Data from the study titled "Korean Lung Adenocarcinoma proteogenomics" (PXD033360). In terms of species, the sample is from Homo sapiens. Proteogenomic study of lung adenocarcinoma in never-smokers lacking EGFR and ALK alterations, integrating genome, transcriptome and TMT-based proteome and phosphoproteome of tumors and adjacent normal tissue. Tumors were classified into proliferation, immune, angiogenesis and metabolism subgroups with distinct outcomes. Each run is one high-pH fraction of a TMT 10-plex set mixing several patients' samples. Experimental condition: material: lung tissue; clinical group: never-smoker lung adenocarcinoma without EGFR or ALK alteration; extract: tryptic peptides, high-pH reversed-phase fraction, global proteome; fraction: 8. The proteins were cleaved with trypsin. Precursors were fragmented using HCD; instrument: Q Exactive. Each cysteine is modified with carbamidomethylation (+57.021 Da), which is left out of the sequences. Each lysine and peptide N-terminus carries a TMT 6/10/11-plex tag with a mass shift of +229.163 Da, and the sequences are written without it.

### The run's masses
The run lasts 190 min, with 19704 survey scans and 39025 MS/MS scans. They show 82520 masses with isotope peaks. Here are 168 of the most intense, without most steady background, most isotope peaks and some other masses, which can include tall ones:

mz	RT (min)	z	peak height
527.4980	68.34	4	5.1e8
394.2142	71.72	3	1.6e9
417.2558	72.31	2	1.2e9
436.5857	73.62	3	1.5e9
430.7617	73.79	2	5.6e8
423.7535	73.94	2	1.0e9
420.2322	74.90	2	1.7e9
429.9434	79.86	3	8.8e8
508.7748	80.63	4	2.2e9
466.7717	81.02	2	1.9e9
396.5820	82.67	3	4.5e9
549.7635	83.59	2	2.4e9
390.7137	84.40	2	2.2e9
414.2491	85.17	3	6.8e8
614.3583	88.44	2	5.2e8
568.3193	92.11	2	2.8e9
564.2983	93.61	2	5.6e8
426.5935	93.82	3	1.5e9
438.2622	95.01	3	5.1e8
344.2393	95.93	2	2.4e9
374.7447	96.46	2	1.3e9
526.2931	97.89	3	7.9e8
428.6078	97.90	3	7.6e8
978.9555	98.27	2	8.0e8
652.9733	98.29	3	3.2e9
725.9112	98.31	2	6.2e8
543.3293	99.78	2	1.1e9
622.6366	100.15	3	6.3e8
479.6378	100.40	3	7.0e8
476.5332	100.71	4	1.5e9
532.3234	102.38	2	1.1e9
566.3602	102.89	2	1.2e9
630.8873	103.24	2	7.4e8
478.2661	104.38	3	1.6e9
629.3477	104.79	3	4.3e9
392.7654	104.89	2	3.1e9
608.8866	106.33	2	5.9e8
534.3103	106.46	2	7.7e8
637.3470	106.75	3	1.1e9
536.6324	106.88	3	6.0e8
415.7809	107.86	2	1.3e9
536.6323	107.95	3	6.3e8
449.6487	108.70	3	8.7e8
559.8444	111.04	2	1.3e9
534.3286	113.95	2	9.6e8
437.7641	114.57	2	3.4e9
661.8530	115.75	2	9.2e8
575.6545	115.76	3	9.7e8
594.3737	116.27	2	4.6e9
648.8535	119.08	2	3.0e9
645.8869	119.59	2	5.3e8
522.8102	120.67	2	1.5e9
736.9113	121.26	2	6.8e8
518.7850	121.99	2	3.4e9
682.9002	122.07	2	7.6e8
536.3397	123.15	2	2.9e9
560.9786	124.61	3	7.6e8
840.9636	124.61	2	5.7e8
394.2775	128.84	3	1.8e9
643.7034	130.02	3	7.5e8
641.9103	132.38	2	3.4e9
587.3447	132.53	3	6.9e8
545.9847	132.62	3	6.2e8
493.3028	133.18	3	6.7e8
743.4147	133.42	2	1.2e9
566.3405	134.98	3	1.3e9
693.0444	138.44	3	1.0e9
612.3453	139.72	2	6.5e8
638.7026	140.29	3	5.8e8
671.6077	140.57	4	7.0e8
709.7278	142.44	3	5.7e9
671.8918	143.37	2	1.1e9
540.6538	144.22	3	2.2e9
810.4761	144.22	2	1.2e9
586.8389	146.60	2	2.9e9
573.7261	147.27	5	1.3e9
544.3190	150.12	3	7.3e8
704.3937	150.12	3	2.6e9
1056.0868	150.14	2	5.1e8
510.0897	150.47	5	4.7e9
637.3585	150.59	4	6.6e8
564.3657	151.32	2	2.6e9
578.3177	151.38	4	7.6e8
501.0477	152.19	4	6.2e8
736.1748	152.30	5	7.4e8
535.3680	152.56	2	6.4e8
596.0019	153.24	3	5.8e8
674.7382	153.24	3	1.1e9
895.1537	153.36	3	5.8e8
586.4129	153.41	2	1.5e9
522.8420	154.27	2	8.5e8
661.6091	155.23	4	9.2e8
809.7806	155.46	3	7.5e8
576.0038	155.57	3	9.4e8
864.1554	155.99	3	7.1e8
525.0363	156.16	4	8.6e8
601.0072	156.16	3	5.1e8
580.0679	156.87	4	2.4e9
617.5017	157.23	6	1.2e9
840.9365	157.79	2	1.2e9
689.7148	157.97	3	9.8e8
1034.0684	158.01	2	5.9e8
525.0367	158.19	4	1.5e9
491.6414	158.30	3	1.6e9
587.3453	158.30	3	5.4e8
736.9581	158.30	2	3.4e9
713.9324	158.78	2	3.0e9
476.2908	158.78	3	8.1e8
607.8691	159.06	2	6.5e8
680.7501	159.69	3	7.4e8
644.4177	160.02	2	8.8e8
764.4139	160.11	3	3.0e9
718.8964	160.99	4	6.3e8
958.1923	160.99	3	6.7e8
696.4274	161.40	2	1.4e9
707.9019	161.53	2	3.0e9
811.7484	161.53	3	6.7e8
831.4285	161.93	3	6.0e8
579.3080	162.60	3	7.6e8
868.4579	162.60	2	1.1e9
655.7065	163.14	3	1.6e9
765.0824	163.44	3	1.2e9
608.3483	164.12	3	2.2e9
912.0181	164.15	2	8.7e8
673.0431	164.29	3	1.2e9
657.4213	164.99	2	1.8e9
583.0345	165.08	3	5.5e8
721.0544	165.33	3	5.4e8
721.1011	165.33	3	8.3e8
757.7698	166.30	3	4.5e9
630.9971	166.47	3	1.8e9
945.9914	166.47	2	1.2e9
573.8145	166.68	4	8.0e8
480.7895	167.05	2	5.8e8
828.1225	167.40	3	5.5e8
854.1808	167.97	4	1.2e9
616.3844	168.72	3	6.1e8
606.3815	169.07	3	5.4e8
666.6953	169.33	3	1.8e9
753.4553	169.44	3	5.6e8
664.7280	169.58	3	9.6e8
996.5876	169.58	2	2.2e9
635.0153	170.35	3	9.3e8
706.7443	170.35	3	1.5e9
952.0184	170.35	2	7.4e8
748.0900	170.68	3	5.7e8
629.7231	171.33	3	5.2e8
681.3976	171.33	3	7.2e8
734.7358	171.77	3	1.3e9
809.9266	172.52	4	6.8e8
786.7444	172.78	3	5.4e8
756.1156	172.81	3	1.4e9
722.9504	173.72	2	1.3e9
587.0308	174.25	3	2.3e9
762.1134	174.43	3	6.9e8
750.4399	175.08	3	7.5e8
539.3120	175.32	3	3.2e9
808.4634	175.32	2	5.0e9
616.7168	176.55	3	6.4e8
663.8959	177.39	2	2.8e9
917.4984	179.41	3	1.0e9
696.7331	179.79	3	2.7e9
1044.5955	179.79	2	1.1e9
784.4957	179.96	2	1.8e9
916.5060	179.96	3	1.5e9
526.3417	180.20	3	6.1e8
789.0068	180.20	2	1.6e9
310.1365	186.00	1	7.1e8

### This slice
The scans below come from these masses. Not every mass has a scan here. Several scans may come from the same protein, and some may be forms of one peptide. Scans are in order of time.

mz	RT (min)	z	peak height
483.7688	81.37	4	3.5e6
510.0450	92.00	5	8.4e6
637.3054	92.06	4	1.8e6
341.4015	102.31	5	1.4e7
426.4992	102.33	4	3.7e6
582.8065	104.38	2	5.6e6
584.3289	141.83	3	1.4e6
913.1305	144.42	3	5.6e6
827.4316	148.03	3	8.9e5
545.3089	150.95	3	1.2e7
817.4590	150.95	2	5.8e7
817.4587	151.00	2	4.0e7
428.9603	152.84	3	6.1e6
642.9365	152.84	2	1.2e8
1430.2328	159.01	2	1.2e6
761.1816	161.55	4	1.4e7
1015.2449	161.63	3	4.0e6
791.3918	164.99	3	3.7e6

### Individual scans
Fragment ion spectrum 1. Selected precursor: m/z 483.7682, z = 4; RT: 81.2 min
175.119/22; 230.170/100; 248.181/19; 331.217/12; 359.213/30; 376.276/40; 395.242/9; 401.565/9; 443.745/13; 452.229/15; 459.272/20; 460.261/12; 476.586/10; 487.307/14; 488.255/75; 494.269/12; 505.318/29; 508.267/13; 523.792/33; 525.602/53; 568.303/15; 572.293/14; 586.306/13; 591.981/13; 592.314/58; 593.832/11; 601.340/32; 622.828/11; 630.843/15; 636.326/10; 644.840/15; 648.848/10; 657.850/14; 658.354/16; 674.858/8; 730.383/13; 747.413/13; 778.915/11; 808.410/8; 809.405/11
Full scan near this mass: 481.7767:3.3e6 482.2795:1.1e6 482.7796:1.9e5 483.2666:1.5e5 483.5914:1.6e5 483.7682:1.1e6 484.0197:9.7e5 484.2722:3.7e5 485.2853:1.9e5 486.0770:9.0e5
Rank 1: EELEREQQREK [confident, 99%]
From: Biogenesis of lysosome-related organelles complex 1 subunit 6 (BLOC1S6, Q9UL45)
Assigned peaks: 230.170 [whole tag], 331.217 [y3++], 359.213 [b1], 376.276 [y1], 395.242 [y4++], 401.565 [y7+++], 443.745 [b5++], 459.272 [y5++], 460.261 [a2], 476.586 [b9+++], 487.307 [y2-H2O], 488.255 [b2], 505.318 [y2], 508.267 [b6++], 523.792 [y6++], 572.293 [b7++], 601.340 [b3], 636.326 [b8++], 657.850 [y8-NH3++], 658.354 [y8-NH3++ 13C], 730.383 [b4], 778.915 [y10-NH3++]

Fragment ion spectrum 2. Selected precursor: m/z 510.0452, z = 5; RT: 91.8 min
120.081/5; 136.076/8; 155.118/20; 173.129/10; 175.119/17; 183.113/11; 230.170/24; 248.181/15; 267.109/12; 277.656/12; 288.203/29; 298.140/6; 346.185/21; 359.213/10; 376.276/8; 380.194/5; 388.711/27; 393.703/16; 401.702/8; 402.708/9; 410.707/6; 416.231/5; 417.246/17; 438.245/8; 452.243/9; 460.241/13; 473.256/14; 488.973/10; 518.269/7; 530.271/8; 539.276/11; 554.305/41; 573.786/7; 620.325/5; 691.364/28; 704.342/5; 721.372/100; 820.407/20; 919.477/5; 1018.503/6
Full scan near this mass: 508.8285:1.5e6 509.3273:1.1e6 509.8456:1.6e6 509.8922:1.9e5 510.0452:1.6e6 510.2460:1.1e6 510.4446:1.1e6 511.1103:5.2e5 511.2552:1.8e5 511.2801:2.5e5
Rank 1: ENFM(ox)TVDQDGSGTVEHHELR [probable, 90%]
From: Grancalcin (GCA, P28676)
Assigned peaks: 120.081 [imm F], 175.119 [y1], 230.170 [whole tag], 267.109 [int. EH], 277.656 [y4++], 288.203 [y2], 346.185 [y5++], 359.213 [b1], 380.194 [int. HEL], 401.702 [y6-H2O++], 410.707 [y6++], 417.246 [y3], 460.241 [y7++], 473.256 [b2], 530.271 [y9-H2O++], 539.276 [y9++], 554.305 [y4], 573.786 [y10-H2O++], 620.325 [b3], 691.364 [y5], 820.407 [y6], 919.477 [y7], 1018.503 [b7-CH4SO]

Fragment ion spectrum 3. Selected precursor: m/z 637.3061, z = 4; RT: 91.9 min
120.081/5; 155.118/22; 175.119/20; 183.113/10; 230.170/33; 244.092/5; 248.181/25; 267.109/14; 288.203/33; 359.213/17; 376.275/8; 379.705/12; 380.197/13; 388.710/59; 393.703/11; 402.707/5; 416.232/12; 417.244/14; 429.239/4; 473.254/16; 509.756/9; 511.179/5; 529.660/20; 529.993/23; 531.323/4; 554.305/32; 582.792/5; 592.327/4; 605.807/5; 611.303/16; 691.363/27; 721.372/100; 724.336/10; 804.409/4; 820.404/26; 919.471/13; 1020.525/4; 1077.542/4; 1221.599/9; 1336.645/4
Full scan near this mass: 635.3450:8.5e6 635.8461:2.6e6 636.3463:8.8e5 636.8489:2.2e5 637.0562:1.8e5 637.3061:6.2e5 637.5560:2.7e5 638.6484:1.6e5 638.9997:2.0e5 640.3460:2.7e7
The same neutral mass as scan 2, in a different charge state and at about the same time. Shared peaks include scan 2's b2, y1, y2, y3, y4, y5, y6 and y7.
Rank 1: ENFM(ox)TVDQDGSGTVEHHELR [probable, 90%]
From: Grancalcin (GCA, P28676)
Assigned peaks: 120.081 [imm F], 175.119 [y1], 230.170 [whole tag], 288.203 [y2], 359.213 [b1], 417.244 [y3], 473.254 [b2], 554.305 [y4], 582.792 [y10++], 592.327 [a3], 611.303 [y11++], 691.363 [y5], 724.336 [y13-NH3++], 804.409 [b5-CH4SO], 820.404 [y6], 919.471 [y7], 1020.525 [y8], 1077.542 [y9], 1221.599 [y11]

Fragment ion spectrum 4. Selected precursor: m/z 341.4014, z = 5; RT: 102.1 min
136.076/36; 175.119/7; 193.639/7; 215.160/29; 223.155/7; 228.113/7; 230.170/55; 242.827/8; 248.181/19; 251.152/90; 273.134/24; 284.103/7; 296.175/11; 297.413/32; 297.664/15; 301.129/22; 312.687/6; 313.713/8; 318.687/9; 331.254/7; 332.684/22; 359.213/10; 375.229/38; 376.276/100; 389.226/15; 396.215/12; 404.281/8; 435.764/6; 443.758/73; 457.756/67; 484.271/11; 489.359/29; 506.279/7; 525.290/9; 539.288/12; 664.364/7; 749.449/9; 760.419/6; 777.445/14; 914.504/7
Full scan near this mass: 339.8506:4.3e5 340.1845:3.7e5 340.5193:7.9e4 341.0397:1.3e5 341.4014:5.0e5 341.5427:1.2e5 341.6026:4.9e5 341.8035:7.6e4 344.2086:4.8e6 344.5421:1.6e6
Rank 1: RDYLHYHIK [confident, 99%]
From: Actin-related protein 2/3 complex subunit 2 (ARPC2, O15144)
Assigned peaks: 136.076 [imm Y], 193.639 [b1++], 230.170 [whole tag], 251.152 [b2++], 273.134 [int. HY-CO], 301.129 [int. HY], 313.713 [y3++], 332.684 [b3++], 376.276 [y1], 389.226 [b4++], 457.756 [b5++], 484.271 [b2-NH3], 489.359 [y2], 539.288 [b6++], 664.364 [b3], 749.449 [a4], 760.419 [b4-NH3], 777.445 [b4], 914.504 [b5]

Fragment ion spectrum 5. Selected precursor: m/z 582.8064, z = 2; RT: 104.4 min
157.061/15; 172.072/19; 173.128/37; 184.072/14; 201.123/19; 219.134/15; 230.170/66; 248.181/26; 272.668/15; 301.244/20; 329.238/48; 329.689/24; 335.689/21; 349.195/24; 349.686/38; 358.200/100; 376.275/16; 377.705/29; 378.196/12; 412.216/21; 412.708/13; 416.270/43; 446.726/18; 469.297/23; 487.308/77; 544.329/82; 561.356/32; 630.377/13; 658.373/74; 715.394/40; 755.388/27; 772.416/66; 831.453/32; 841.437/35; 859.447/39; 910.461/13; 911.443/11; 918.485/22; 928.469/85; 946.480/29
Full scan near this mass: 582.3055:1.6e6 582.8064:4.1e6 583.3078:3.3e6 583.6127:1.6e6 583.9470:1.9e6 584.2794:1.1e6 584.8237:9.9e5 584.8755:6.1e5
Rank 1: VSAGNGGSSLS [confident, 99%]
From: Mucin-1 (MUC1, P15941)
Assigned peaks: 172.072 [int. GN], 201.123 [y2-H2O], 219.134 [y2], 230.170 [whole tag], 301.244 [a1], 329.238 [b1], 416.270 [b2], 469.297 [b3-H2O], 487.308 [b3], 544.329 [b4], 630.377 [a5], 658.373 [b5], 715.394 [b6], 755.388 [b7-NH3], 772.416 [b7], 831.453 [a8], 841.437 [b8-H2O], 859.447 [b8], 918.485 [a9], 928.469 [b9-H2O], 946.480 [b9]

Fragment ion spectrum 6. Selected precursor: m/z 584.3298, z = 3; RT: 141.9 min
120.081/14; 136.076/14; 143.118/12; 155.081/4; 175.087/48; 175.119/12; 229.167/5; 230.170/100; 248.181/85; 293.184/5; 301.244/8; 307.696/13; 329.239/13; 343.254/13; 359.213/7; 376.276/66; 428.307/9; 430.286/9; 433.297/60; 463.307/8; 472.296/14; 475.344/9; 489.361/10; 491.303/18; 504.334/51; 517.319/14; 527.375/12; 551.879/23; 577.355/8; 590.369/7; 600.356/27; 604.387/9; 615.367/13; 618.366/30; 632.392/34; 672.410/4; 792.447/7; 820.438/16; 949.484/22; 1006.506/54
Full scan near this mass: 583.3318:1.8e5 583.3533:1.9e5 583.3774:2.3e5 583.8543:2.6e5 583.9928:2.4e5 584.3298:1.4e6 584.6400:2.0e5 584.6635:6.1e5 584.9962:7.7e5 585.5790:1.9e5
Rank 1: LSSTW(ox)EGIQAGK [probable, 90%]
From: Transaldolase (TALDO1, P37837)
Assigned peaks: 230.170 [whole tag], 343.254 [b1], 376.276 [y1], 430.286 [b2], 433.297 [y2], 504.334 [y3], 517.319 [b3], 590.369 [a4], 600.356 [b4-H2O], 615.367 [y4-NH3], 618.366 [b4], 632.392 [y4], 792.447 [a5], 820.438 [b5], 949.484 [b6], 1006.506 [b7]

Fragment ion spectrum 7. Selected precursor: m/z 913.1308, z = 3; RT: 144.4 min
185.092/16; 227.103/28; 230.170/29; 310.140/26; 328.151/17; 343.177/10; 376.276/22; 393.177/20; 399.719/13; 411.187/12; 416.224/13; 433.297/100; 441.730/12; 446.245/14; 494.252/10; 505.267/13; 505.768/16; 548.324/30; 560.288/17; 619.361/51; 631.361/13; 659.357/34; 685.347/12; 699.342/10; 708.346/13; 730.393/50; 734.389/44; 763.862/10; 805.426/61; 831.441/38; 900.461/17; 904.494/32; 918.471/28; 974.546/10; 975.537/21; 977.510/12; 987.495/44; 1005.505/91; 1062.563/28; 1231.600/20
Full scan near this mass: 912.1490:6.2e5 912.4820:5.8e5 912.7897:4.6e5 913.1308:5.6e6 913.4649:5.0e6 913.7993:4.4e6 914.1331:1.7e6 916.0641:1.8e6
Rank 1: TDNVATSSPETTEISAVADAN(deam)GK [confident, 99%]
From: Breast carcinoma-amplified sequence 1 (BCAS1, O75363)
Assigned peaks: 185.092 [int. SP], 227.103 [int. PE], 230.170 [whole tag], 310.140 [int. PET-H2O], 328.151 [int. PET], 376.276 [y1], 433.297 [y2], 446.245 [b2], 548.324 [y3], 560.288 [b3], 619.361 [y4], 631.361 [a4], 659.357 [b4], 730.393 [b5], 734.389 [y5], 805.426 [y6], 831.441 [b6], 900.461 [b7-H2O], 904.494 [y7], 918.471 [b7], 975.537 [y8], 977.510 [a8], 987.495 [b8-H2O], 1005.505 [b8], 1062.563 [y9], 1231.600 [b10]

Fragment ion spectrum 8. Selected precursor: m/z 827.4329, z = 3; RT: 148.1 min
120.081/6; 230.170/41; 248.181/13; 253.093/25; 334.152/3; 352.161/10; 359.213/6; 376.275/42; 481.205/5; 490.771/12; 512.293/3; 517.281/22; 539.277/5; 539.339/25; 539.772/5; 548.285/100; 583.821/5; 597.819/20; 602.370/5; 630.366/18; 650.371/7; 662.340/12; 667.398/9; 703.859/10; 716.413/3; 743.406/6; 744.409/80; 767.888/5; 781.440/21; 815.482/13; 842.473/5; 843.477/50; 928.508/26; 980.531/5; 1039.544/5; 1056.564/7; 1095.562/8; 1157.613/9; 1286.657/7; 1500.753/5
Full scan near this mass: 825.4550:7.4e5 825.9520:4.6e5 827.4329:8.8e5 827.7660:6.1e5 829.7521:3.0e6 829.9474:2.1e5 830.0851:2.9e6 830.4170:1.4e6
Rank 1: EGTINVHDVETQFNQYK [confident, 99%]
From: Mucin-1 (MUC1, P15941)
Assigned peaks: 120.081 [imm F], 230.170 [whole tag], 253.093 [int. HD], 352.161 [int. VHD], 359.213 [b1], 376.275 [y1], 481.205 [int. HDVE], 490.771 [b7++], 517.281 [b3], 539.277 [b8-H2O++], 539.339 [y2], 539.772 [b8-NH3++], 548.285 [b8++], 597.819 [b9++], 602.370 [a4], 630.366 [b4], 650.371 [y3-NH3], 662.340 [b10++], 667.398 [y3], 703.859 [b11-H2O++], 716.413 [a5], 744.409 [b5], 767.888 [b12-H2O++], 781.440 [y4], 815.482 [a6], 843.477 [b6], 928.508 [y5], 980.531 [b7], 1039.544 [y6-NH3], 1056.564 [y6], 1095.562 [b8], 1157.613 [y7], 1286.657 [y8], 1500.753 [y10]

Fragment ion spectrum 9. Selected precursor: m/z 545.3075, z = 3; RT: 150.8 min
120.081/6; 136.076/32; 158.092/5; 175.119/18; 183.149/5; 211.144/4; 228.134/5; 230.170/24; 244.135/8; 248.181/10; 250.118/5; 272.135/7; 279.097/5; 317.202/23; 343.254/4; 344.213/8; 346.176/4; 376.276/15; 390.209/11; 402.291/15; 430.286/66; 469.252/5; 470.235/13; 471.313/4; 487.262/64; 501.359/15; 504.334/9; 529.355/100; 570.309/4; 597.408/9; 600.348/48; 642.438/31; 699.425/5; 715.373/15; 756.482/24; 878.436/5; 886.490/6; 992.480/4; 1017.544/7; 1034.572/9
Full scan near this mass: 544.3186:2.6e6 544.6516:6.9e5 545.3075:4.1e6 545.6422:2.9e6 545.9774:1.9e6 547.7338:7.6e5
Rank 1: SLVINYDLPTNR [confident, 99%]
From: Eukaryotic initiation factor 4A-I (EIF4A1, P60842) (or a close relative)
Assigned peaks: 136.076 [imm Y], 158.092 [y1-NH3], 175.119 [y1], 183.149 [int. LP-CO], 211.144 [int. LP], 228.134 [int. IN], 230.170 [whole tag], 244.135 [y4++], 272.135 [y2-NH3], 279.097 [int. YD], 317.202 [b1], 390.209 [y3], 402.291 [a2], 430.286 [b2], 469.252 [y4-H2O], 470.235 [y4-NH3], 487.262 [y4], 501.359 [a3], 529.355 [b3], 600.348 [y5], 642.438 [b4], 715.373 [y6], 756.482 [b5], 878.436 [y7], 992.480 [y8], 1017.544 [b7-NH3], 1034.572 [b7]

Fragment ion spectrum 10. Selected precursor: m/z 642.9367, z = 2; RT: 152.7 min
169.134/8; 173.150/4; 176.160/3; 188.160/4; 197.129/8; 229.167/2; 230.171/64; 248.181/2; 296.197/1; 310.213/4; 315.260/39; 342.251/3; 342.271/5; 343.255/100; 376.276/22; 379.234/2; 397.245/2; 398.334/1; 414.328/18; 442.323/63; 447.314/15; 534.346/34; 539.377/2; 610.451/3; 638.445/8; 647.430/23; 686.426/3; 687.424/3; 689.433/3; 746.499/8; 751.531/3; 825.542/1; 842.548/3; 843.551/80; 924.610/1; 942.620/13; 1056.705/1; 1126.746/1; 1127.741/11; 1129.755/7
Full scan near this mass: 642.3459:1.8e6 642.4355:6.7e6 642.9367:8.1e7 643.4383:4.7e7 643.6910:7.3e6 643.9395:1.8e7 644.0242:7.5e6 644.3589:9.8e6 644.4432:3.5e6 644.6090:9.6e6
Rank 1: LVPVLSAK [confident, 99%]
From: Transaldolase (TALDO1, P37837)
Assigned peaks: 169.134 [int. VP-CO], 197.129 [int. VP], 230.171 [whole tag], 296.197 [int. VPV], 310.213 [int. PVL], 315.260 [a1], 343.255 [b1], 376.276 [y1], 397.245 [int. PVLS], 414.328 [a2], 442.323 [b2], 447.314 [y2], 534.346 [y3], 539.377 [b3], 610.451 [a4], 638.445 [b4], 647.430 [y4], 746.499 [y5], 751.531 [b5], 825.542 [y6-H2O], 843.551 [y6], 924.610 [y7-H2O], 942.620 [y7]

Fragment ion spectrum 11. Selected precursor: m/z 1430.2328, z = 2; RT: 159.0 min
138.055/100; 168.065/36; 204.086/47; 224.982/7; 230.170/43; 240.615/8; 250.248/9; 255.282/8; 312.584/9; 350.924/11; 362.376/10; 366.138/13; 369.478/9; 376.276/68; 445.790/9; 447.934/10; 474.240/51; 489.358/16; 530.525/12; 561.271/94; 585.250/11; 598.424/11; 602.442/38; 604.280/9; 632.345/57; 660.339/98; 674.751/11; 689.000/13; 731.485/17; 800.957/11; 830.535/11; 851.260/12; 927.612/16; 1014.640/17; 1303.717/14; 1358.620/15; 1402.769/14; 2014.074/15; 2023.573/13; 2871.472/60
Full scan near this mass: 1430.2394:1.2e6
Rank 1: EDSVPTGAEENVVCESPVEIIK [confident, 99%]
From: Breast carcinoma-amplified sequence 1 (BCAS1, O75363)
Assigned peaks: 230.170 [whole tag], 376.276 [y1], 474.240 [b2], 489.358 [y2], 561.271 [b3], 585.250 [int. PTGAEE], 602.442 [y3], 632.345 [a4], 660.339 [b4], 731.485 [y4], 927.612 [y6], 1014.640 [y7], 1303.717 [y9], 1358.620 [b11], 1402.769 [y10]

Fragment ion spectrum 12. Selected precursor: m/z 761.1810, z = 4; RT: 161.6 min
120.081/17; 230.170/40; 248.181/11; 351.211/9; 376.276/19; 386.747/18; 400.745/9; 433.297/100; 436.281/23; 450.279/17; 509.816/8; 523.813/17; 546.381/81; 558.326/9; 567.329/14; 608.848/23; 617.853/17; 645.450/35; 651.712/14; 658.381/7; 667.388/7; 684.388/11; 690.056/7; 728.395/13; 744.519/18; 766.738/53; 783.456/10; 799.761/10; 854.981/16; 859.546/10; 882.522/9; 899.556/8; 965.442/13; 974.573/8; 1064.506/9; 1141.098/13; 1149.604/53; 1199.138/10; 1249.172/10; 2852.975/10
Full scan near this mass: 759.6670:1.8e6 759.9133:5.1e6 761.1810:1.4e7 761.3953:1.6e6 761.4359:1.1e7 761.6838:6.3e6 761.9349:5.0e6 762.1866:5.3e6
Rank 1: DRVTVVFSTVFKDDDDVVIGK [confident, 99%]
From: Actin-related protein 2/3 complex subunit 2 (ARPC2, O15144)
Assigned peaks: 120.081 [imm F], 230.170 [whole tag], 351.211 [b4++], 376.276 [y1], 400.745 [b5++], 433.297 [y2], 450.279 [b6++], 523.813 [b7++], 546.381 [y3], 558.326 [b8-H2O++], 567.329 [b8++], 608.848 [b9-H2O++], 617.853 [b9++], 645.450 [y4], 651.712 [b13+++], 658.381 [b10-H2O++], 667.388 [b10++], 684.388 [b4-NH3], 690.056 [b14+++], 728.395 [b15+++], 744.519 [y5], 766.738 [b16+++], 783.456 [b5-NH3], 799.761 [b17+++], 854.981 [y11++], 859.546 [y6], 882.522 [b6-NH3], 899.556 [b6], 974.573 [y7], 1141.098 [b16-NH3++], 1149.604 [b16++], 1199.138 [b17++]

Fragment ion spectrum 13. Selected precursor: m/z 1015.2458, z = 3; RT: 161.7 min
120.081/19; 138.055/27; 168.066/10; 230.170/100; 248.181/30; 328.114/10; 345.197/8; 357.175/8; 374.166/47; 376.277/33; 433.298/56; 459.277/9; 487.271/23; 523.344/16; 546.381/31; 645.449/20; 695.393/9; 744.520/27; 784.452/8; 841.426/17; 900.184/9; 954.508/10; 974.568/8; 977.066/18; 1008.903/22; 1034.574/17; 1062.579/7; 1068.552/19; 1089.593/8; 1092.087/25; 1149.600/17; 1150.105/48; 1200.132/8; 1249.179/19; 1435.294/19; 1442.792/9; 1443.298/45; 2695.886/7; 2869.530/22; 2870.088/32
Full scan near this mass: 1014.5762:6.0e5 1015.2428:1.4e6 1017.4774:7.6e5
Rank 1: DRVTVVFSTVFKDDDDVVIGK at M+2 [probable, 90%]
From: Actin-related protein 2/3 complex subunit 2 (ARPC2, O15144)
Assigned peaks: 120.081 [imm F], 230.170 [whole tag], 345.197 [b1], 376.277 [y1], 433.298 [y2], 546.381 [y3], 645.449 [y4], 744.520 [y5], 974.568 [y7], 977.066 [b13++], 1008.903 [p-NH3+++], 1034.574 [b14++], 1089.593 [y8], 1092.087 [b15++], 1149.600 [b16++], 1150.105 [b16++ 13C]

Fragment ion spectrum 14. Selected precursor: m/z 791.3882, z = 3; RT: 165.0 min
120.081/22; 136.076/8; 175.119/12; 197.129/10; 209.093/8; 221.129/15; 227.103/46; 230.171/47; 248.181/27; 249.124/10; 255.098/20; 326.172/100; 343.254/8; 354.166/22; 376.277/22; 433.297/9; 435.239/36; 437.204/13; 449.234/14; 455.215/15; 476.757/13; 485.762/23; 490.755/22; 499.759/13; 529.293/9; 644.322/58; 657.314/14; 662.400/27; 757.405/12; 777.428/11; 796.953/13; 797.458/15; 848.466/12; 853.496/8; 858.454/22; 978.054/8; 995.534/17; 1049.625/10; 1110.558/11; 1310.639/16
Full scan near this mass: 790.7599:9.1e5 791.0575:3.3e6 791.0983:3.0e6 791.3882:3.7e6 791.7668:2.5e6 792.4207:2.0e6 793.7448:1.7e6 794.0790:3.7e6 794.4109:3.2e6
Rank 1: GQNDLM(ox)GTAEDFADQFLRV [probable, 90%]
From: Surfeit locus protein 4 (SURF4, O15260)
Assigned peaks: 120.081 [imm F], 230.171 [whole tag], 529.293 [b3], 644.322 [b4], 662.400 [y5], 757.405 [b5], 777.428 [y6], 848.466 [y7], 995.534 [y8], 1110.558 [y9], 1310.639 [y11]

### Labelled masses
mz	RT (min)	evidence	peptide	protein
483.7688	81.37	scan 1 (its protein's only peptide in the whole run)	EELEREQQREK	BLOC1S6 (rests on one peptide)
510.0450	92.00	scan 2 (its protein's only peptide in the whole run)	ENFM(ox)TVDQDGSGTVEHHELR	GCA (rests on one peptide)
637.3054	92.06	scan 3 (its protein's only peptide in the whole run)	ENFM(ox)TVDQDGSGTVEHHELR	GCA (rests on one peptide)
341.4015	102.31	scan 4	RDYLHYHIK	ARPC2
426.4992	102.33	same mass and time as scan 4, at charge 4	RDYLHYHIK	ARPC2
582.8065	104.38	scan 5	VSAGNGGSSLS	MUC1
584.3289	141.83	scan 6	LSSTW(ox)EGIQAGK	TALDO1
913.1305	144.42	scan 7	TDNVATSSPETTEISAVADAN(deam)GK	BCAS1
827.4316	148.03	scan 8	EGTINVHDVETQFNQYK	MUC1
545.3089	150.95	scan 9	SLVINYDLPTNR	EIF4A1 (or a close relative)
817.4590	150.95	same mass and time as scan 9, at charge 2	SLVINYDLPTNR	EIF4A1 (or a close relative)
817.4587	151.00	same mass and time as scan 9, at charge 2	SLVINYDLPTNR	EIF4A1 (or a close relative)
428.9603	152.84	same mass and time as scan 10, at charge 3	LVPVLSAK	TALDO1
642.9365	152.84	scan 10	LVPVLSAK	TALDO1
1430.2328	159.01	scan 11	EDSVPTGAEENVVCESPVEIIK	BCAS1
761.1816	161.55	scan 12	DRVTVVFSTVFKDDDDVVIGK	ARPC2
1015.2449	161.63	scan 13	DRVTVVFSTVFKDDDDVVIGK at M+2	ARPC2
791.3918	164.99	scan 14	GQNDLM(ox)GTAEDFADQFLRV	SURF4

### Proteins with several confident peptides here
- Scans 4, 12 and 13: 2 peptides of Actin-related protein 2/3 complex subunit 2 (ARPC2, O15144). These scans cover residues 159-179 and 248-256 of its 300 residues.
- Scans 5 and 8: 2 peptides of Mucin-1 (MUC1, P15941). These scans cover residues 1109-1125 and 1232-1242 of its 1255 residues.
- Scans 6 and 10: 2 peptides of Transaldolase (TALDO1, P37837). These scans cover residues 143-154 and 270-277 of its 337 residues.
- Scans 7 and 11: 2 peptides of Breast carcinoma-amplified sequence 1 (BCAS1, O75363). These scans cover residues 56-78 and 384-405 of its 584 residues.